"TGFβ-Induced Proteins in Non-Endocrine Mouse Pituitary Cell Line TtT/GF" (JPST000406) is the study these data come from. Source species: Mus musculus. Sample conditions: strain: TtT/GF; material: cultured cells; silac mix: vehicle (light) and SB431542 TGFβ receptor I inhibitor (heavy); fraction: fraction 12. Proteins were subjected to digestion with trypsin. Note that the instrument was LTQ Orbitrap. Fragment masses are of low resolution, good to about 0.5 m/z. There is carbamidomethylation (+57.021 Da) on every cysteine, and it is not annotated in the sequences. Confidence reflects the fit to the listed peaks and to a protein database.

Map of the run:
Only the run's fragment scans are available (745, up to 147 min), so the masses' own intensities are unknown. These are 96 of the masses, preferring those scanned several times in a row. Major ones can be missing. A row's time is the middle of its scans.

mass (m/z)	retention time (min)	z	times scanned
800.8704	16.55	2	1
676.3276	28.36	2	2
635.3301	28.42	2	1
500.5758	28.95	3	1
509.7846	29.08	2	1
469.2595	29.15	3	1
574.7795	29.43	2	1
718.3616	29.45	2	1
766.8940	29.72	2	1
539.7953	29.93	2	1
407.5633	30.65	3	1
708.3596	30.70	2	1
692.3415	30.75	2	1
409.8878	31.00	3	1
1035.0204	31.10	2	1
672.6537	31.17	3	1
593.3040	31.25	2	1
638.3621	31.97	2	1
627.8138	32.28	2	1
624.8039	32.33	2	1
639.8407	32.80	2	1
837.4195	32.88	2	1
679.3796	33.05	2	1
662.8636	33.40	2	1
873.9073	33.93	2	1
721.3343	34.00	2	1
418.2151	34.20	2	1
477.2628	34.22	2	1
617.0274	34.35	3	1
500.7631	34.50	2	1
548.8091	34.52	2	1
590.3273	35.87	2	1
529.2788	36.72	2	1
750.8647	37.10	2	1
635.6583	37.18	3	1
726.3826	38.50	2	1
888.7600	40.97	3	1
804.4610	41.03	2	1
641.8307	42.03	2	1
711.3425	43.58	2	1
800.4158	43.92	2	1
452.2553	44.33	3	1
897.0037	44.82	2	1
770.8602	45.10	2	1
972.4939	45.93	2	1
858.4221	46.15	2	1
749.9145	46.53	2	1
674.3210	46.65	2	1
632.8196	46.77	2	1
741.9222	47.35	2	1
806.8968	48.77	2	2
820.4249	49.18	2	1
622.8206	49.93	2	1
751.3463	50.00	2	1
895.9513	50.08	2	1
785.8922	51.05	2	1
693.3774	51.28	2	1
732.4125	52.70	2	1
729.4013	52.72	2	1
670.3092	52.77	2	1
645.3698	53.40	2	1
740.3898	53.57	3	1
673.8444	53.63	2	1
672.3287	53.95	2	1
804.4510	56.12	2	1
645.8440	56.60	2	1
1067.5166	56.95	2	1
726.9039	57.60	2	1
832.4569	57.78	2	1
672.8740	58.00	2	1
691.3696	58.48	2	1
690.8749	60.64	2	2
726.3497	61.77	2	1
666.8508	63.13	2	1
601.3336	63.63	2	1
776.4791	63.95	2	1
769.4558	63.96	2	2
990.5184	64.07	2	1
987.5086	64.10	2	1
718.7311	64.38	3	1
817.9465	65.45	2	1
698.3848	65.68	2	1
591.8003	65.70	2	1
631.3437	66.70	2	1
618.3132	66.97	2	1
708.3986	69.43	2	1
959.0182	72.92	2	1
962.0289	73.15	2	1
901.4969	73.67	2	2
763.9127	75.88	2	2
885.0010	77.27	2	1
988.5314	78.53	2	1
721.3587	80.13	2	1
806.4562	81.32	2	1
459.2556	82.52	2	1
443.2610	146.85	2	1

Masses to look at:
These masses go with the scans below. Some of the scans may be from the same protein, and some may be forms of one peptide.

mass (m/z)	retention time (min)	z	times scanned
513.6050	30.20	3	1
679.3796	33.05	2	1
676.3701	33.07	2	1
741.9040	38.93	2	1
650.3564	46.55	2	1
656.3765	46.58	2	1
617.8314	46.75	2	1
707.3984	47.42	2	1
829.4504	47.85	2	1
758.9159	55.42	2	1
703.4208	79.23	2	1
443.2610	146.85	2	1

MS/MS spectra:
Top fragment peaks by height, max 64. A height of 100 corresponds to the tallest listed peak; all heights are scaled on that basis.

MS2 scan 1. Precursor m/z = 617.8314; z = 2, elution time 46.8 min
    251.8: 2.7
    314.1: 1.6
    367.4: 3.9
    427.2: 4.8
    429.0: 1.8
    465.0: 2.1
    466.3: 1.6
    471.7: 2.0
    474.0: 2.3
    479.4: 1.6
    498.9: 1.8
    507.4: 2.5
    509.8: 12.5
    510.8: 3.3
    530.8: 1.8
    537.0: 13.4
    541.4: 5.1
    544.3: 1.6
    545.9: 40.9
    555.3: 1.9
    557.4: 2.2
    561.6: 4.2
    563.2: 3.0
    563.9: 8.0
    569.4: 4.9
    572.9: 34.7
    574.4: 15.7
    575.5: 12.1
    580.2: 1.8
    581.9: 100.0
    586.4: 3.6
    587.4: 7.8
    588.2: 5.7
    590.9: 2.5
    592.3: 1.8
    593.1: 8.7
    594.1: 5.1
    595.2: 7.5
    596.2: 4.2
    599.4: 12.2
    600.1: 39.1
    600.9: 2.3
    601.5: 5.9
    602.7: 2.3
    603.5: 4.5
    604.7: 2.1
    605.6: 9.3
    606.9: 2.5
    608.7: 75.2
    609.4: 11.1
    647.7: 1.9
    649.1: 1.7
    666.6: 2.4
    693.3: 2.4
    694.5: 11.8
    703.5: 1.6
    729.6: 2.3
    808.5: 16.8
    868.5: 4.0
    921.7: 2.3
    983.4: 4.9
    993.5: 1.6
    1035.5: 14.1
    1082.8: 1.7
Call: AQNLNPMVDVK(+6)
Assignment confidence: secure
From: SUMO-activating enzyme subunit 1 (Sae1, Q9R1T2)
Ion assignments: y3 367.4; b4 427.2; y4 466.3; b5 541.4; parent-H2O(2+) 608.7; y6 694.5; y7 808.5; b8 868.5; y8 921.7; b9 983.4; y9 1035.5

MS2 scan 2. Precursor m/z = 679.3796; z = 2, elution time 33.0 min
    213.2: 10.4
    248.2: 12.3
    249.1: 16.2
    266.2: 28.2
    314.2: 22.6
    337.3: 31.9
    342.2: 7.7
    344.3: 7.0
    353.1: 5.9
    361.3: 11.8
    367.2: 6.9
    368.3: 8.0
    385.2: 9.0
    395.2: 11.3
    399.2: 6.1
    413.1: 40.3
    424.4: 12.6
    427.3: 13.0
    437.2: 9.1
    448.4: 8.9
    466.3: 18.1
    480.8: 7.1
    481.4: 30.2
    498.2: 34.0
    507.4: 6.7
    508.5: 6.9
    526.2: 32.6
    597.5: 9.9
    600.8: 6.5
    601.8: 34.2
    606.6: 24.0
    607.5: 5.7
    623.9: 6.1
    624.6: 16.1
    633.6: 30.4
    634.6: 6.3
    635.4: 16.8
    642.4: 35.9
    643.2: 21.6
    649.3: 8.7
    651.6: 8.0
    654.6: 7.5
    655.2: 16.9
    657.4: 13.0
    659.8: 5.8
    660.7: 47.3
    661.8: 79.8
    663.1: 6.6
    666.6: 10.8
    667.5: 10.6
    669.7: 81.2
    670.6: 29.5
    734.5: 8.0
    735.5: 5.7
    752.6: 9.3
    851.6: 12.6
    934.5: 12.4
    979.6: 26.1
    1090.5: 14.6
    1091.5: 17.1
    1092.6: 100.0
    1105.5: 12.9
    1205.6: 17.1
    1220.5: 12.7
Call: HQLQVQAESALK(+6)
Assignment confidence: secure
From: Early endosome antigen 1 (Eea1, Q8BL66)
Ion assignments: b2-H2O 248.2; b2-NH3 249.1; y2 or b2 266.2; y3 337.3; b3-H2O 361.3; y4 424.4; y9-H2O(2+) 481.4; b4 507.4; b6 734.5; y8 851.6; b8 934.5; y9 979.6; y10 or b10 1092.6; b11 1205.6

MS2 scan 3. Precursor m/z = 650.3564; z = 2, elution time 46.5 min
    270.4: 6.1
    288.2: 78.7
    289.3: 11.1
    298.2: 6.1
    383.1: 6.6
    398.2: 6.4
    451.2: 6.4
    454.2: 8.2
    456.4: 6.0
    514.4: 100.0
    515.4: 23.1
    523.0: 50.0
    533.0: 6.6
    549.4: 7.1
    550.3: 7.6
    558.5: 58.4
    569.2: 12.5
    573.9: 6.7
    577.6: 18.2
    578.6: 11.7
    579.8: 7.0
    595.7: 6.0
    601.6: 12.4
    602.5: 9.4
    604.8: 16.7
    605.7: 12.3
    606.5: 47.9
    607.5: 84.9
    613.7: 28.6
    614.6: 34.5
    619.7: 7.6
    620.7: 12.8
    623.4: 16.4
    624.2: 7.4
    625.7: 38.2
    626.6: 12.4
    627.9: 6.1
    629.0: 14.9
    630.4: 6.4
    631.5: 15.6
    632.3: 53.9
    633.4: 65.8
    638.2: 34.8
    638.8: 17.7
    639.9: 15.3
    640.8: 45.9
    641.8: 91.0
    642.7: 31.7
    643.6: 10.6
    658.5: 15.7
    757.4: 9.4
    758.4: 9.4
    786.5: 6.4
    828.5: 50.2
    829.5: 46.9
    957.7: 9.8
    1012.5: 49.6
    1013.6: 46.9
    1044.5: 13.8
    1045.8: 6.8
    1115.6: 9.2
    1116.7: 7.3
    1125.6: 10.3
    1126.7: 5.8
Call: ALASEWKPEIR
Assignment confidence: secure
From: Neural cell adhesion molecule 1 (Ncam1, P13595)
Ion assignments: y2-H2O 270.4; y2 288.2; b5-H2O 454.2; y4 514.4; y4+i 515.4; y8(2+) 523.0; y9-H2O(2+) 549.4; y9(2+) 558.5; a6 630.4; b6 658.5; b7 786.5; y6 828.5; b9 1012.5; y8 1044.5; y9 1115.6; y9+i 1116.7; b10 1125.6; b10+i 1126.7

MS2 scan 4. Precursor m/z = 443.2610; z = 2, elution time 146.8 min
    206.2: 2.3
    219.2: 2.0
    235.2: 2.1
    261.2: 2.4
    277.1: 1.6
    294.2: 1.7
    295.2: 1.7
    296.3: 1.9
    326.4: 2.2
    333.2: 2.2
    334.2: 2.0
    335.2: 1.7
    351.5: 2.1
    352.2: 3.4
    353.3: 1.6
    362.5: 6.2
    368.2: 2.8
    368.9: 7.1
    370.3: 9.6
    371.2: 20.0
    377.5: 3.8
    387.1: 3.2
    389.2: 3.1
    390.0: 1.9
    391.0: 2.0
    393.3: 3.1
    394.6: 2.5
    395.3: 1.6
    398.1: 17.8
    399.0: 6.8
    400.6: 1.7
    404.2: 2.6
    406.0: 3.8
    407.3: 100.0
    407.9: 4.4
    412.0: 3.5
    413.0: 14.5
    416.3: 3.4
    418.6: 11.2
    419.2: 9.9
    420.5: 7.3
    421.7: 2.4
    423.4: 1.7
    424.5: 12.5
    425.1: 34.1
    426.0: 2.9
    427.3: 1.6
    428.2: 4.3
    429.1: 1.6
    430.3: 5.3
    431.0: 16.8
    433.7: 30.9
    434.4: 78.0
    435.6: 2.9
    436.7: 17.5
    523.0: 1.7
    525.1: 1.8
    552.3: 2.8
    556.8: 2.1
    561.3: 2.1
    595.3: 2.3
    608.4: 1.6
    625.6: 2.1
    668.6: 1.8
Call: unidentified

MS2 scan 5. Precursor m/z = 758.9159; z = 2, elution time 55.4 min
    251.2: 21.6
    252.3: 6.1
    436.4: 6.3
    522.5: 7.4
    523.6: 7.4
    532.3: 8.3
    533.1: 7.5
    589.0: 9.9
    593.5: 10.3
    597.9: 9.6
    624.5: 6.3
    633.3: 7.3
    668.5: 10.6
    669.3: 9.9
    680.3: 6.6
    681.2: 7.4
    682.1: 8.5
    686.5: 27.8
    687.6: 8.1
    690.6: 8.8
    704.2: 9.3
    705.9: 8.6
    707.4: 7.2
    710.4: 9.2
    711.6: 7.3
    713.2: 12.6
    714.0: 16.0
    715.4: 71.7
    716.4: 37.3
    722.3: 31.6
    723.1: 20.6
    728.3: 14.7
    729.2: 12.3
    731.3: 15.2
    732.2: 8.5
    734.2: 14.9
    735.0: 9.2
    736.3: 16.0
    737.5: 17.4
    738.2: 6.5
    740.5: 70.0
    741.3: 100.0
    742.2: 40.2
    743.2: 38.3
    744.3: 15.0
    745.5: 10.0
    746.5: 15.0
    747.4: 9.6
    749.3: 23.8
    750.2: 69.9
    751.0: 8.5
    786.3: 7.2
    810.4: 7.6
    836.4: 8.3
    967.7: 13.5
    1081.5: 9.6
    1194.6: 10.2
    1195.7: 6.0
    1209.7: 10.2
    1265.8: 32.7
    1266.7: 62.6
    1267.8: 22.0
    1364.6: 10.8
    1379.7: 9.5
Call: HLGNQMEASLLAVK(+6)
Assignment confidence: secure
From: FYVE and coiled-coil domain-containing protein 1 (Fyco1, Q8VDC1)
Ion assignments: b2 251.2; y4 436.4; a5 522.5; b5-H2O 532.3; b11(2+) 597.9; b6 681.2; y13(2+) or y7-NH3 690.6; y7 707.4; parent-H2O(2+) 750.2; b7 810.4; y8 836.4; y9 967.7; b10 1081.5; b11 1194.6; b11+i 1195.7; y11 1209.7; b12 1265.8; y12 1266.7; y12+i 1267.8; y13 1379.7

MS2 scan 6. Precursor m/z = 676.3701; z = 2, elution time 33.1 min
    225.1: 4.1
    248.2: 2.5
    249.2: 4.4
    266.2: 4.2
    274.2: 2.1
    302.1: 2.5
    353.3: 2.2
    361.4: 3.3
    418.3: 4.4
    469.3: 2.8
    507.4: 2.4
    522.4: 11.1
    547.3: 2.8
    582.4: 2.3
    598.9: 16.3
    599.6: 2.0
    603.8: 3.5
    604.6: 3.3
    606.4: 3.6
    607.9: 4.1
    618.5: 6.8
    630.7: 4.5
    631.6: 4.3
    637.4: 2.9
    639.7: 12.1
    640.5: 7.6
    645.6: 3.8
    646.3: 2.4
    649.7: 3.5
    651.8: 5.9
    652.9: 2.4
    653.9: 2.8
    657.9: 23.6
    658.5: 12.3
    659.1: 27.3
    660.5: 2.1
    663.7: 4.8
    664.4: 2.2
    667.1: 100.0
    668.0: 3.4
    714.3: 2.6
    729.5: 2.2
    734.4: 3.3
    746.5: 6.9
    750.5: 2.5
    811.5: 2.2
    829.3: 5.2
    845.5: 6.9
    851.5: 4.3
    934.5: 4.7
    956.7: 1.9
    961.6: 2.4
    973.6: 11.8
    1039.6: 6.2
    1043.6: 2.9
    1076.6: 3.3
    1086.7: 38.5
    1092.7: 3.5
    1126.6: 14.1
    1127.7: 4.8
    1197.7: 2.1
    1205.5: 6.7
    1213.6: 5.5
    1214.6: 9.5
Compared with scan 2, this peptide measures about 6.02 Da lighter. Recurring here: that scan's b4, b6 and b8. Moved by the same mass: scan 2's y4 to 418.3, y8 to 845.5, y9 to 973.6.
Call: HQLQVQAESALK
Assignment confidence: secure
From: Early endosome antigen 1 (Eea1, Q8BL66)
Ion assignments: b2-H2O 248.2; b2-NH3 249.2; b2 266.2; y4 418.3; b4 507.4; y5 547.3; y11-H2O(2+) 598.9; b5 606.4; y11(2+) 607.9; y6 618.5; parent-H2O(2+) 667.1; y7-NH3 729.5; b6 734.4; y7 746.5; y8 845.5; b8 934.5; y9-NH3 956.7; y9 973.6; y10 1086.7; b10 1092.7; y11-NH3 1197.7; y11 1214.6

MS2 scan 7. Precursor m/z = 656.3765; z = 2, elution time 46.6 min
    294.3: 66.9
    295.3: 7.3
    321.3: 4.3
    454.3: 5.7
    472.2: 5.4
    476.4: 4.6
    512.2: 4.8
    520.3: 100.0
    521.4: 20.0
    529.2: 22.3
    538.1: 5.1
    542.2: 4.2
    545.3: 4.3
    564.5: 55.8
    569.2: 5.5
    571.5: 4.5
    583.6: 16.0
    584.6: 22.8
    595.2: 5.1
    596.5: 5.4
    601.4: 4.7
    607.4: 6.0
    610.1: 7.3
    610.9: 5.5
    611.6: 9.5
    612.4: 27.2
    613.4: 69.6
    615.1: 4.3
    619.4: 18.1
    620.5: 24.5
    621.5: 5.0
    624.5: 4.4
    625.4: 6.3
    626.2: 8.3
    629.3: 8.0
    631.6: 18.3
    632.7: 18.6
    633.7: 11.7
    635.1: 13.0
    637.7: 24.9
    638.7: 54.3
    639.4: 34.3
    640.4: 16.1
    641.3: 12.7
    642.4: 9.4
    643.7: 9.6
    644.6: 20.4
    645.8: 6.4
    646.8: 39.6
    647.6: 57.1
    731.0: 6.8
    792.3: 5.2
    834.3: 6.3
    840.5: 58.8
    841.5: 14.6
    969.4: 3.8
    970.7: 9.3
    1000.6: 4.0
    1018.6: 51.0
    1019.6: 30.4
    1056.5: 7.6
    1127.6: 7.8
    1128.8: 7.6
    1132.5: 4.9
Against scan 3, this peptide measures about 12.04 Da heavier. Moved by the same mass, divided by the ion's charge: that scan's y6 to 840.5, y8 to 1056.5, y8(2+) to 529.2, y9 to 1127.6, y9(2+) to 564.5.
Call: ALASEWK(+6)PEIR(+6)
Assignment confidence: secure
From: Neural cell adhesion molecule 1 (Ncam1, P13595)
Ion assignments: y2 294.3; b5-H2O 454.3; b5 472.2; y4 520.3; y4+i 521.4; y8(2+) 529.2; y9(2+) 564.5; parent-H2O(2+) 647.6; b7 792.3; y6 840.5; y6+i 841.5; y7 969.4; b9-H2O 1000.6; b9 1018.6; b9+i 1019.6; y8 1056.5; y9 1127.6

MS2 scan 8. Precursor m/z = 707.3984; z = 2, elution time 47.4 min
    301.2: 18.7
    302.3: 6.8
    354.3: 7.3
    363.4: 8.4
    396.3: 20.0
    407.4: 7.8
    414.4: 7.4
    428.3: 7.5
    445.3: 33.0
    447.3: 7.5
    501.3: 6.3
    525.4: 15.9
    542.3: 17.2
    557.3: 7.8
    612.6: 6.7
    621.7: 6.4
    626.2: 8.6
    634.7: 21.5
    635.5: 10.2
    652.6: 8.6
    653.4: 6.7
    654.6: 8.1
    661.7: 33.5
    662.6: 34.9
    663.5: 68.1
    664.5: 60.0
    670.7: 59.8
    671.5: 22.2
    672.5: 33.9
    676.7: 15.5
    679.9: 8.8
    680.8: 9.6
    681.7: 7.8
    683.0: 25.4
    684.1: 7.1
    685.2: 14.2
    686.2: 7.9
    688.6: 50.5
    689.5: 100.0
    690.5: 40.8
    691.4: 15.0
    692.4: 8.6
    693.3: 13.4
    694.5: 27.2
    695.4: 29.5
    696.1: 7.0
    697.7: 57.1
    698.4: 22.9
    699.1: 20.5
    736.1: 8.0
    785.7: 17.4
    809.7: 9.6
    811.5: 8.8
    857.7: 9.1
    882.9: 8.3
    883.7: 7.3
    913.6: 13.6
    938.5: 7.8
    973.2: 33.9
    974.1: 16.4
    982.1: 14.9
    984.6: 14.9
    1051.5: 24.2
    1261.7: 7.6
Call: GNEEAQIFR(+6)PLK(+6)
Assignment confidence: secure
From: 116 kDa U5 small nuclear ribonucleoprotein component (Eftud2, O08810)
Ion assignments: b3 301.2; y3 363.4; b5 501.3; y4 525.4; y9(2+) 557.3; y5-H2O 654.6; y5 672.5; y6 785.7; y7 913.6; y8 984.6; b9 1051.5; b11 1261.7

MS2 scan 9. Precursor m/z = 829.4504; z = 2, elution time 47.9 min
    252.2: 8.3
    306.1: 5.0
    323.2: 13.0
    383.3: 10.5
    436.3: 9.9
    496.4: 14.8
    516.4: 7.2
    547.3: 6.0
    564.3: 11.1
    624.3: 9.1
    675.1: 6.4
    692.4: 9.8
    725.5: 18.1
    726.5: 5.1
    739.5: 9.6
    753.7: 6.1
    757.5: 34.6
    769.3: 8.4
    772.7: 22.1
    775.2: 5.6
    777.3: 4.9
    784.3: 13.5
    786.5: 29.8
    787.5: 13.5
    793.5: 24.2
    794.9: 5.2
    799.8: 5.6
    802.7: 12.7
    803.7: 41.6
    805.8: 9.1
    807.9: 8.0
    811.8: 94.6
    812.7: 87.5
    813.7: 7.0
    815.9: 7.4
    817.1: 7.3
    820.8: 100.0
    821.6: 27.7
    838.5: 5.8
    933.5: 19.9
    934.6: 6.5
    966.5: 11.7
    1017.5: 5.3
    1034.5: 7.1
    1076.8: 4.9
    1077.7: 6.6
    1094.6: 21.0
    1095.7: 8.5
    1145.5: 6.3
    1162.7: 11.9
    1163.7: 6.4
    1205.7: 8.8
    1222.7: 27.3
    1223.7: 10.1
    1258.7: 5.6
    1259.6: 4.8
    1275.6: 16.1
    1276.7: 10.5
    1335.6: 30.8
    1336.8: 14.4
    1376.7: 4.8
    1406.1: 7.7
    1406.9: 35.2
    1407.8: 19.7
Call: NHALQQQLTQLTEK(+6)
Assignment confidence: secure
From: Early endosome antigen 1 (Eea1, Q8BL66)
Ion assignments: b2 252.2; b3-NH3 306.1; b3 323.2; y3 383.3; b4 436.3; y4 496.4; b5-NH3 547.3; b5 564.3; y5 624.3; b6 692.4; y6 725.5; y6+i 726.5; y13(2+) 772.7; parent-H2O(2+) 820.8; y7 838.5; b8 933.5; b8+i 934.6; y8 966.5; b9-NH3 1017.5; b9 1034.5; y9-H2O 1076.8; y9-NH3 1077.7; y9 1094.6; y9+i 1095.7; b10-NH3 1145.5; b10 1162.7; b10+i 1163.7; y10-NH3 1205.7; y10 1222.7; y10+i 1223.7; b11-NH3 1258.7; b11-NH3+i 1259.6; b11 1275.6; b11+i 1276.7; y11 1335.6; y11+i 1336.8; b12 1376.7; y12 1406.9; y12+i 1407.8

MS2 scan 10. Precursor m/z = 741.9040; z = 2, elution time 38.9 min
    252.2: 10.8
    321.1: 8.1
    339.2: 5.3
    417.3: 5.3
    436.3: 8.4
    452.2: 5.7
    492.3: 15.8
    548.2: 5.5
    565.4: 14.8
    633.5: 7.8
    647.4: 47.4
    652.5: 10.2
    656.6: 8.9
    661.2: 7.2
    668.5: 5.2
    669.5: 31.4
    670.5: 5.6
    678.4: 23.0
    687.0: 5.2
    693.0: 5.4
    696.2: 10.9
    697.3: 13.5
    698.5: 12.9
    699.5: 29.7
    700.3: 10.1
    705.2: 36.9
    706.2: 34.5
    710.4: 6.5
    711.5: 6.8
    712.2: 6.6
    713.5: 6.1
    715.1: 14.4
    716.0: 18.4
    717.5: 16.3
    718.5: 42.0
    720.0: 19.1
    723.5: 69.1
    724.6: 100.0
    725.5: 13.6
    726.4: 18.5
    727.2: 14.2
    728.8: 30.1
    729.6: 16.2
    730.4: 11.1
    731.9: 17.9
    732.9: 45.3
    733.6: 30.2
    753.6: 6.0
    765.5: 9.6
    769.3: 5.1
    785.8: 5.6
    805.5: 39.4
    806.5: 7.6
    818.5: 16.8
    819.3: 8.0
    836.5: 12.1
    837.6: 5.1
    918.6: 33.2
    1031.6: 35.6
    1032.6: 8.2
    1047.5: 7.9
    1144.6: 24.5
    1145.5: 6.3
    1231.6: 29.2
Call: NHSIILSAPNPEGK(+6)
Assignment confidence: secure
From: Syntaxin-2 (Stx2, Q00262)
Ion assignments: b2 252.2; b3-H2O 321.1; y4 436.3; b4 452.2; b5 565.4; y6 647.4; b6 678.4; y7 718.5; parent-H2O(2+) 732.9; b7 765.5; y8 805.5; y8+i 806.5; b8-H2O 818.5; b8-H2O+i 819.3; b8 836.5; b8+i 837.6; y9 918.6; y10 1031.6; y10+i 1032.6; b10 1047.5; b11 or y11 1144.6; y12 1231.6

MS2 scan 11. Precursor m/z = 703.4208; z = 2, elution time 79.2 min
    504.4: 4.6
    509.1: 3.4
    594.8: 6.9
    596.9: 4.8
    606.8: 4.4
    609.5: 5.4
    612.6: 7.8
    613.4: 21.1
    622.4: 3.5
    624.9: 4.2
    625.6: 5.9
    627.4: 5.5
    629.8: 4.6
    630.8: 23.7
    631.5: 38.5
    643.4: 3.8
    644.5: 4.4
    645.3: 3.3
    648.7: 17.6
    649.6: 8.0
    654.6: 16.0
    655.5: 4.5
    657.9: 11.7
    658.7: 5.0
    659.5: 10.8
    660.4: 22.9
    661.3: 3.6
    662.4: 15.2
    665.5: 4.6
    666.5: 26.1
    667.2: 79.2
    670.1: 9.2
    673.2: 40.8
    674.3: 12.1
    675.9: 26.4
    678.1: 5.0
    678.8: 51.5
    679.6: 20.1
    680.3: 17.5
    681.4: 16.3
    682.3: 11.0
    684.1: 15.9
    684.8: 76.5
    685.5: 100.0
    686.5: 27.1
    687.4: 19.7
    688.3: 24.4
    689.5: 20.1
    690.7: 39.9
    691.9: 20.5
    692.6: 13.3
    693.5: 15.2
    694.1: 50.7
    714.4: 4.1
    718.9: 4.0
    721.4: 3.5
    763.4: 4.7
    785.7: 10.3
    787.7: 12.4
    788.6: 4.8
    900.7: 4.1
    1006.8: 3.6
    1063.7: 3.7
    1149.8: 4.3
Call: none found

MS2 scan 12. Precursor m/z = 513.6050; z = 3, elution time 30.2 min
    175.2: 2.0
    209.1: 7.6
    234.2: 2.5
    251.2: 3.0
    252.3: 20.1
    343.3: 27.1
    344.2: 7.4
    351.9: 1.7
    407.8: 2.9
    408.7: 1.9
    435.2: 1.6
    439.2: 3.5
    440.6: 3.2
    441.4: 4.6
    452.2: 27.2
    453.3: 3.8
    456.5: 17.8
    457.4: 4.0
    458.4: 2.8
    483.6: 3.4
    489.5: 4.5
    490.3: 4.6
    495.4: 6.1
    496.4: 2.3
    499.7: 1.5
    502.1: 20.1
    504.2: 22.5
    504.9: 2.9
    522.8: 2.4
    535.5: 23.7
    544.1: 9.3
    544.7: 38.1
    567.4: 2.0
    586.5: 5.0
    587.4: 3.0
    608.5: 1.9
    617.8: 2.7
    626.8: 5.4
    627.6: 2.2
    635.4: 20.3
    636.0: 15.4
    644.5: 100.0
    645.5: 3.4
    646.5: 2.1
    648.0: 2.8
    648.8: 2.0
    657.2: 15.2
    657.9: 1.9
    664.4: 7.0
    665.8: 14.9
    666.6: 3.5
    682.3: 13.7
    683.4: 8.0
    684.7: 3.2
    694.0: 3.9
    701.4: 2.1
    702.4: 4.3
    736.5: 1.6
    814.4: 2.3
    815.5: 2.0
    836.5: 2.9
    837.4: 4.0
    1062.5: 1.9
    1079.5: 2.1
Call: AHQDIHTQLQDVK(+6)
Assignment confidence: secure
From: Golgi integral membrane protein 4 (Golim4, Q8BXA1)
Ion assignments: b2 209.1; y2 252.3; b4 452.2; b4+i 453.3; y4 495.4; y4+i 496.4; b9(2+) 522.8; y9-H2O(2+) 535.5; y9(2+) 544.7; b11-H2O(2+) 635.4; b11(2+) 644.5; y11-H2O(2+) 657.2; y11(2+) 665.8; b12(2+) 694.0; b6 702.4; y6 736.5; y7 837.4

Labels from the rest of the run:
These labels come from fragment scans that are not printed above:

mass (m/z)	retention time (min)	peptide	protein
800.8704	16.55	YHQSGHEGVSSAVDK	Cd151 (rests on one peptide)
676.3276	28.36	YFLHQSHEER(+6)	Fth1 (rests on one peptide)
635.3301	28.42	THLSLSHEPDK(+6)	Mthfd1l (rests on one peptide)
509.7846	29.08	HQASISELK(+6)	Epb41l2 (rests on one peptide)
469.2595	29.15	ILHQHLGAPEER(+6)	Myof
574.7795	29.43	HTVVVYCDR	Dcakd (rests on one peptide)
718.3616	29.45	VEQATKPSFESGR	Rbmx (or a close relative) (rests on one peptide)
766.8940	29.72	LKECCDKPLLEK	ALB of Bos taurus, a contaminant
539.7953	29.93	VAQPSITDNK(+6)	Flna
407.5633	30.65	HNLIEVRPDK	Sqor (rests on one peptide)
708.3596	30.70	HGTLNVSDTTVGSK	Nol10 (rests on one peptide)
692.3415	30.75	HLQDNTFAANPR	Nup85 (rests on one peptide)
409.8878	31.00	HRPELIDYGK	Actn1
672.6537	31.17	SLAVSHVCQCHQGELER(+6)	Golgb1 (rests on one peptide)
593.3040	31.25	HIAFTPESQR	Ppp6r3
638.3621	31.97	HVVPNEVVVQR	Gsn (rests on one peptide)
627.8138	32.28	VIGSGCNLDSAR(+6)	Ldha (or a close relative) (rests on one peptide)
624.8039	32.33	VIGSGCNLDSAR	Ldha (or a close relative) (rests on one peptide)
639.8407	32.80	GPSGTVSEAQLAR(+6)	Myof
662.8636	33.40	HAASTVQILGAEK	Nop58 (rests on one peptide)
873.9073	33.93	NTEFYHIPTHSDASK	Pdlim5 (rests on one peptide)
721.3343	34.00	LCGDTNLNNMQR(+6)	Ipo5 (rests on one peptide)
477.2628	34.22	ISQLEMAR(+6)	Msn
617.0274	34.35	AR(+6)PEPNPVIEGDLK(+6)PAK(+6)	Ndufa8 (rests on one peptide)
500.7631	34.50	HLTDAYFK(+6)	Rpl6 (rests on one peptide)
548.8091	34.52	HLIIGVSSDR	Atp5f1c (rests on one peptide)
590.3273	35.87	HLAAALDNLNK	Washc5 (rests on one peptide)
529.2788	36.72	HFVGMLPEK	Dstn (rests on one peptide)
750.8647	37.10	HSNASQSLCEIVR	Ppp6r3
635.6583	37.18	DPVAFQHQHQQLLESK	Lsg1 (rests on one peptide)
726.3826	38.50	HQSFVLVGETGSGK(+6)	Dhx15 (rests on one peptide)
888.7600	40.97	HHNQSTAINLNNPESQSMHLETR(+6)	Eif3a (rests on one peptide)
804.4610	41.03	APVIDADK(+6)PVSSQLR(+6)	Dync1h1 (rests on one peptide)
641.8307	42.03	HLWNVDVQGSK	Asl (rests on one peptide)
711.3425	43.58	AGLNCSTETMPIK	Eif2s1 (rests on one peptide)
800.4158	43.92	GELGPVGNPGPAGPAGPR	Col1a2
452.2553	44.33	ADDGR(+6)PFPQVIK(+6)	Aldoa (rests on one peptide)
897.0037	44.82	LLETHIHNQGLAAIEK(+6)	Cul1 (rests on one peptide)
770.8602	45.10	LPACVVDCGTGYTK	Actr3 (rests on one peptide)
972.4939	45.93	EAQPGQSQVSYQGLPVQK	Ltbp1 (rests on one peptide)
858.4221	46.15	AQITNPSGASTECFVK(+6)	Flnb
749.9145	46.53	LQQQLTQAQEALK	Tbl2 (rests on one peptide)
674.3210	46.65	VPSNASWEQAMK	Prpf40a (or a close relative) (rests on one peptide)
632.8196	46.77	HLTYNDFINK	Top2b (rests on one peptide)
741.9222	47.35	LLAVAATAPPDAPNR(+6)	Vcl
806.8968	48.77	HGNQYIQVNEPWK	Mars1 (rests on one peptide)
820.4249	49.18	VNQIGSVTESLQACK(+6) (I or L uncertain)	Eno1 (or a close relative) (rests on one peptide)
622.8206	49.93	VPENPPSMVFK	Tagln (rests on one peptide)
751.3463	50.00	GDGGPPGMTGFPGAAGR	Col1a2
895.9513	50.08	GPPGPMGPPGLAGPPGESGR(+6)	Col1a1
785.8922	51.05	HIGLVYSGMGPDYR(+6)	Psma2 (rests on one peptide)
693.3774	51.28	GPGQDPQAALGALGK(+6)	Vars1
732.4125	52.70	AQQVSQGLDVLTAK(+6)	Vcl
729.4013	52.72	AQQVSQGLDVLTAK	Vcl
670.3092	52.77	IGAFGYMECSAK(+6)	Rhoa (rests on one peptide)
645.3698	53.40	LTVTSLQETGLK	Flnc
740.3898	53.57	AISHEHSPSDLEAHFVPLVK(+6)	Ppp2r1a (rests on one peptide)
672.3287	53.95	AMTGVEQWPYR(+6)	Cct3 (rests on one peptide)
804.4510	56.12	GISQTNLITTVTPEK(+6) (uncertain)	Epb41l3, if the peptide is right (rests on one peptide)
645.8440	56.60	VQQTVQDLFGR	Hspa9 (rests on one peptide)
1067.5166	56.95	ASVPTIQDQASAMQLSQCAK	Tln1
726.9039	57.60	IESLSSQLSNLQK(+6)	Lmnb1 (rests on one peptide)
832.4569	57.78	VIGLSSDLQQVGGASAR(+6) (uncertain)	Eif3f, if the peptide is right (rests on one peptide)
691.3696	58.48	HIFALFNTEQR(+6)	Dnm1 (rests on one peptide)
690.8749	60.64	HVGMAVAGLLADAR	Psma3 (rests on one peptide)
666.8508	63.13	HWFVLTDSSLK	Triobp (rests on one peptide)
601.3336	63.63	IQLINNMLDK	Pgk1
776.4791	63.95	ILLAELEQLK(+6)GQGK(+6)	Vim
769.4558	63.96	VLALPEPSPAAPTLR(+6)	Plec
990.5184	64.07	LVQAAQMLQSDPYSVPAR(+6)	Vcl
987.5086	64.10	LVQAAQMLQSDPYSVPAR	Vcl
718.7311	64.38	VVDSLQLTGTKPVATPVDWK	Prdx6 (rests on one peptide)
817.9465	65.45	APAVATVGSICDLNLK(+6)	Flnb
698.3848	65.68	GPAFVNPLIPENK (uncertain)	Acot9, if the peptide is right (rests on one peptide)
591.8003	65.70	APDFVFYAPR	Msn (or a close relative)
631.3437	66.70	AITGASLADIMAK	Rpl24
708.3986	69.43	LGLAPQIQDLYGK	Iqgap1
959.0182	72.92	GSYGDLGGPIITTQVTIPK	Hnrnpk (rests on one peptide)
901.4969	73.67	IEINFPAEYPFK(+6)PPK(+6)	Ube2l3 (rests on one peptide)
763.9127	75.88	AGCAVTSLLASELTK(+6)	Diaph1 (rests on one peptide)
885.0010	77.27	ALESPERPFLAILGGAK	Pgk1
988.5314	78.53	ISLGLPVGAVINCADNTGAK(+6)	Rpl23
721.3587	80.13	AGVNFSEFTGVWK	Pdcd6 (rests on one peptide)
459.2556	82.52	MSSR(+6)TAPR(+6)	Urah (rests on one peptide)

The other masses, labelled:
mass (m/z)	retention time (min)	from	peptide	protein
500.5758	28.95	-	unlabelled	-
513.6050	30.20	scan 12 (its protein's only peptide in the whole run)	AHQDIHTQLQDVK(+6)	Golim4 (rests on one peptide)
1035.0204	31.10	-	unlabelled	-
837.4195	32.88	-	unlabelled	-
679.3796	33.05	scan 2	HQLQVQAESALK(+6)	Eea1
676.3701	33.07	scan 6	HQLQVQAESALK	Eea1
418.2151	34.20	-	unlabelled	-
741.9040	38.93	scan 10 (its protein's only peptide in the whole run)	NHSIILSAPNPEGK(+6)	Stx2 (rests on one peptide)
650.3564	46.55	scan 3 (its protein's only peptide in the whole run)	ALASEWKPEIR	Ncam1 (rests on one peptide)
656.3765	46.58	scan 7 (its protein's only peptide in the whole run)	ALASEWK(+6)PEIR(+6)	Ncam1 (rests on one peptide)
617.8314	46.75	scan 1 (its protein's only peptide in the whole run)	AQNLNPMVDVK(+6)	Sae1 (rests on one peptide)
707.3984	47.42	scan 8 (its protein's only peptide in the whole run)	GNEEAQIFR(+6)PLK(+6)	Eftud2 (rests on one peptide)
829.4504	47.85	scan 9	NHALQQQLTQLTEK(+6)	Eea1
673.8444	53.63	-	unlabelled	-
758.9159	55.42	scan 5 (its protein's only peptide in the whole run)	HLGNQMEASLLAVK(+6)	Fyco1 (rests on one peptide)
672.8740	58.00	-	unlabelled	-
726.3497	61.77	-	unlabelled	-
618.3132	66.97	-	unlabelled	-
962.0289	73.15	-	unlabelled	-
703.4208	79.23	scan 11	unlabelled	-
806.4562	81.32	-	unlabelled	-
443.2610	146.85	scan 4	unlabelled	-

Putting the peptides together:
- Scans 2, 6 and 9: 2 peptides of Early endosome antigen 1 (Eea1, Q8BL66). These scans cover residues 570-583 and 899-910 of its 1411 residues.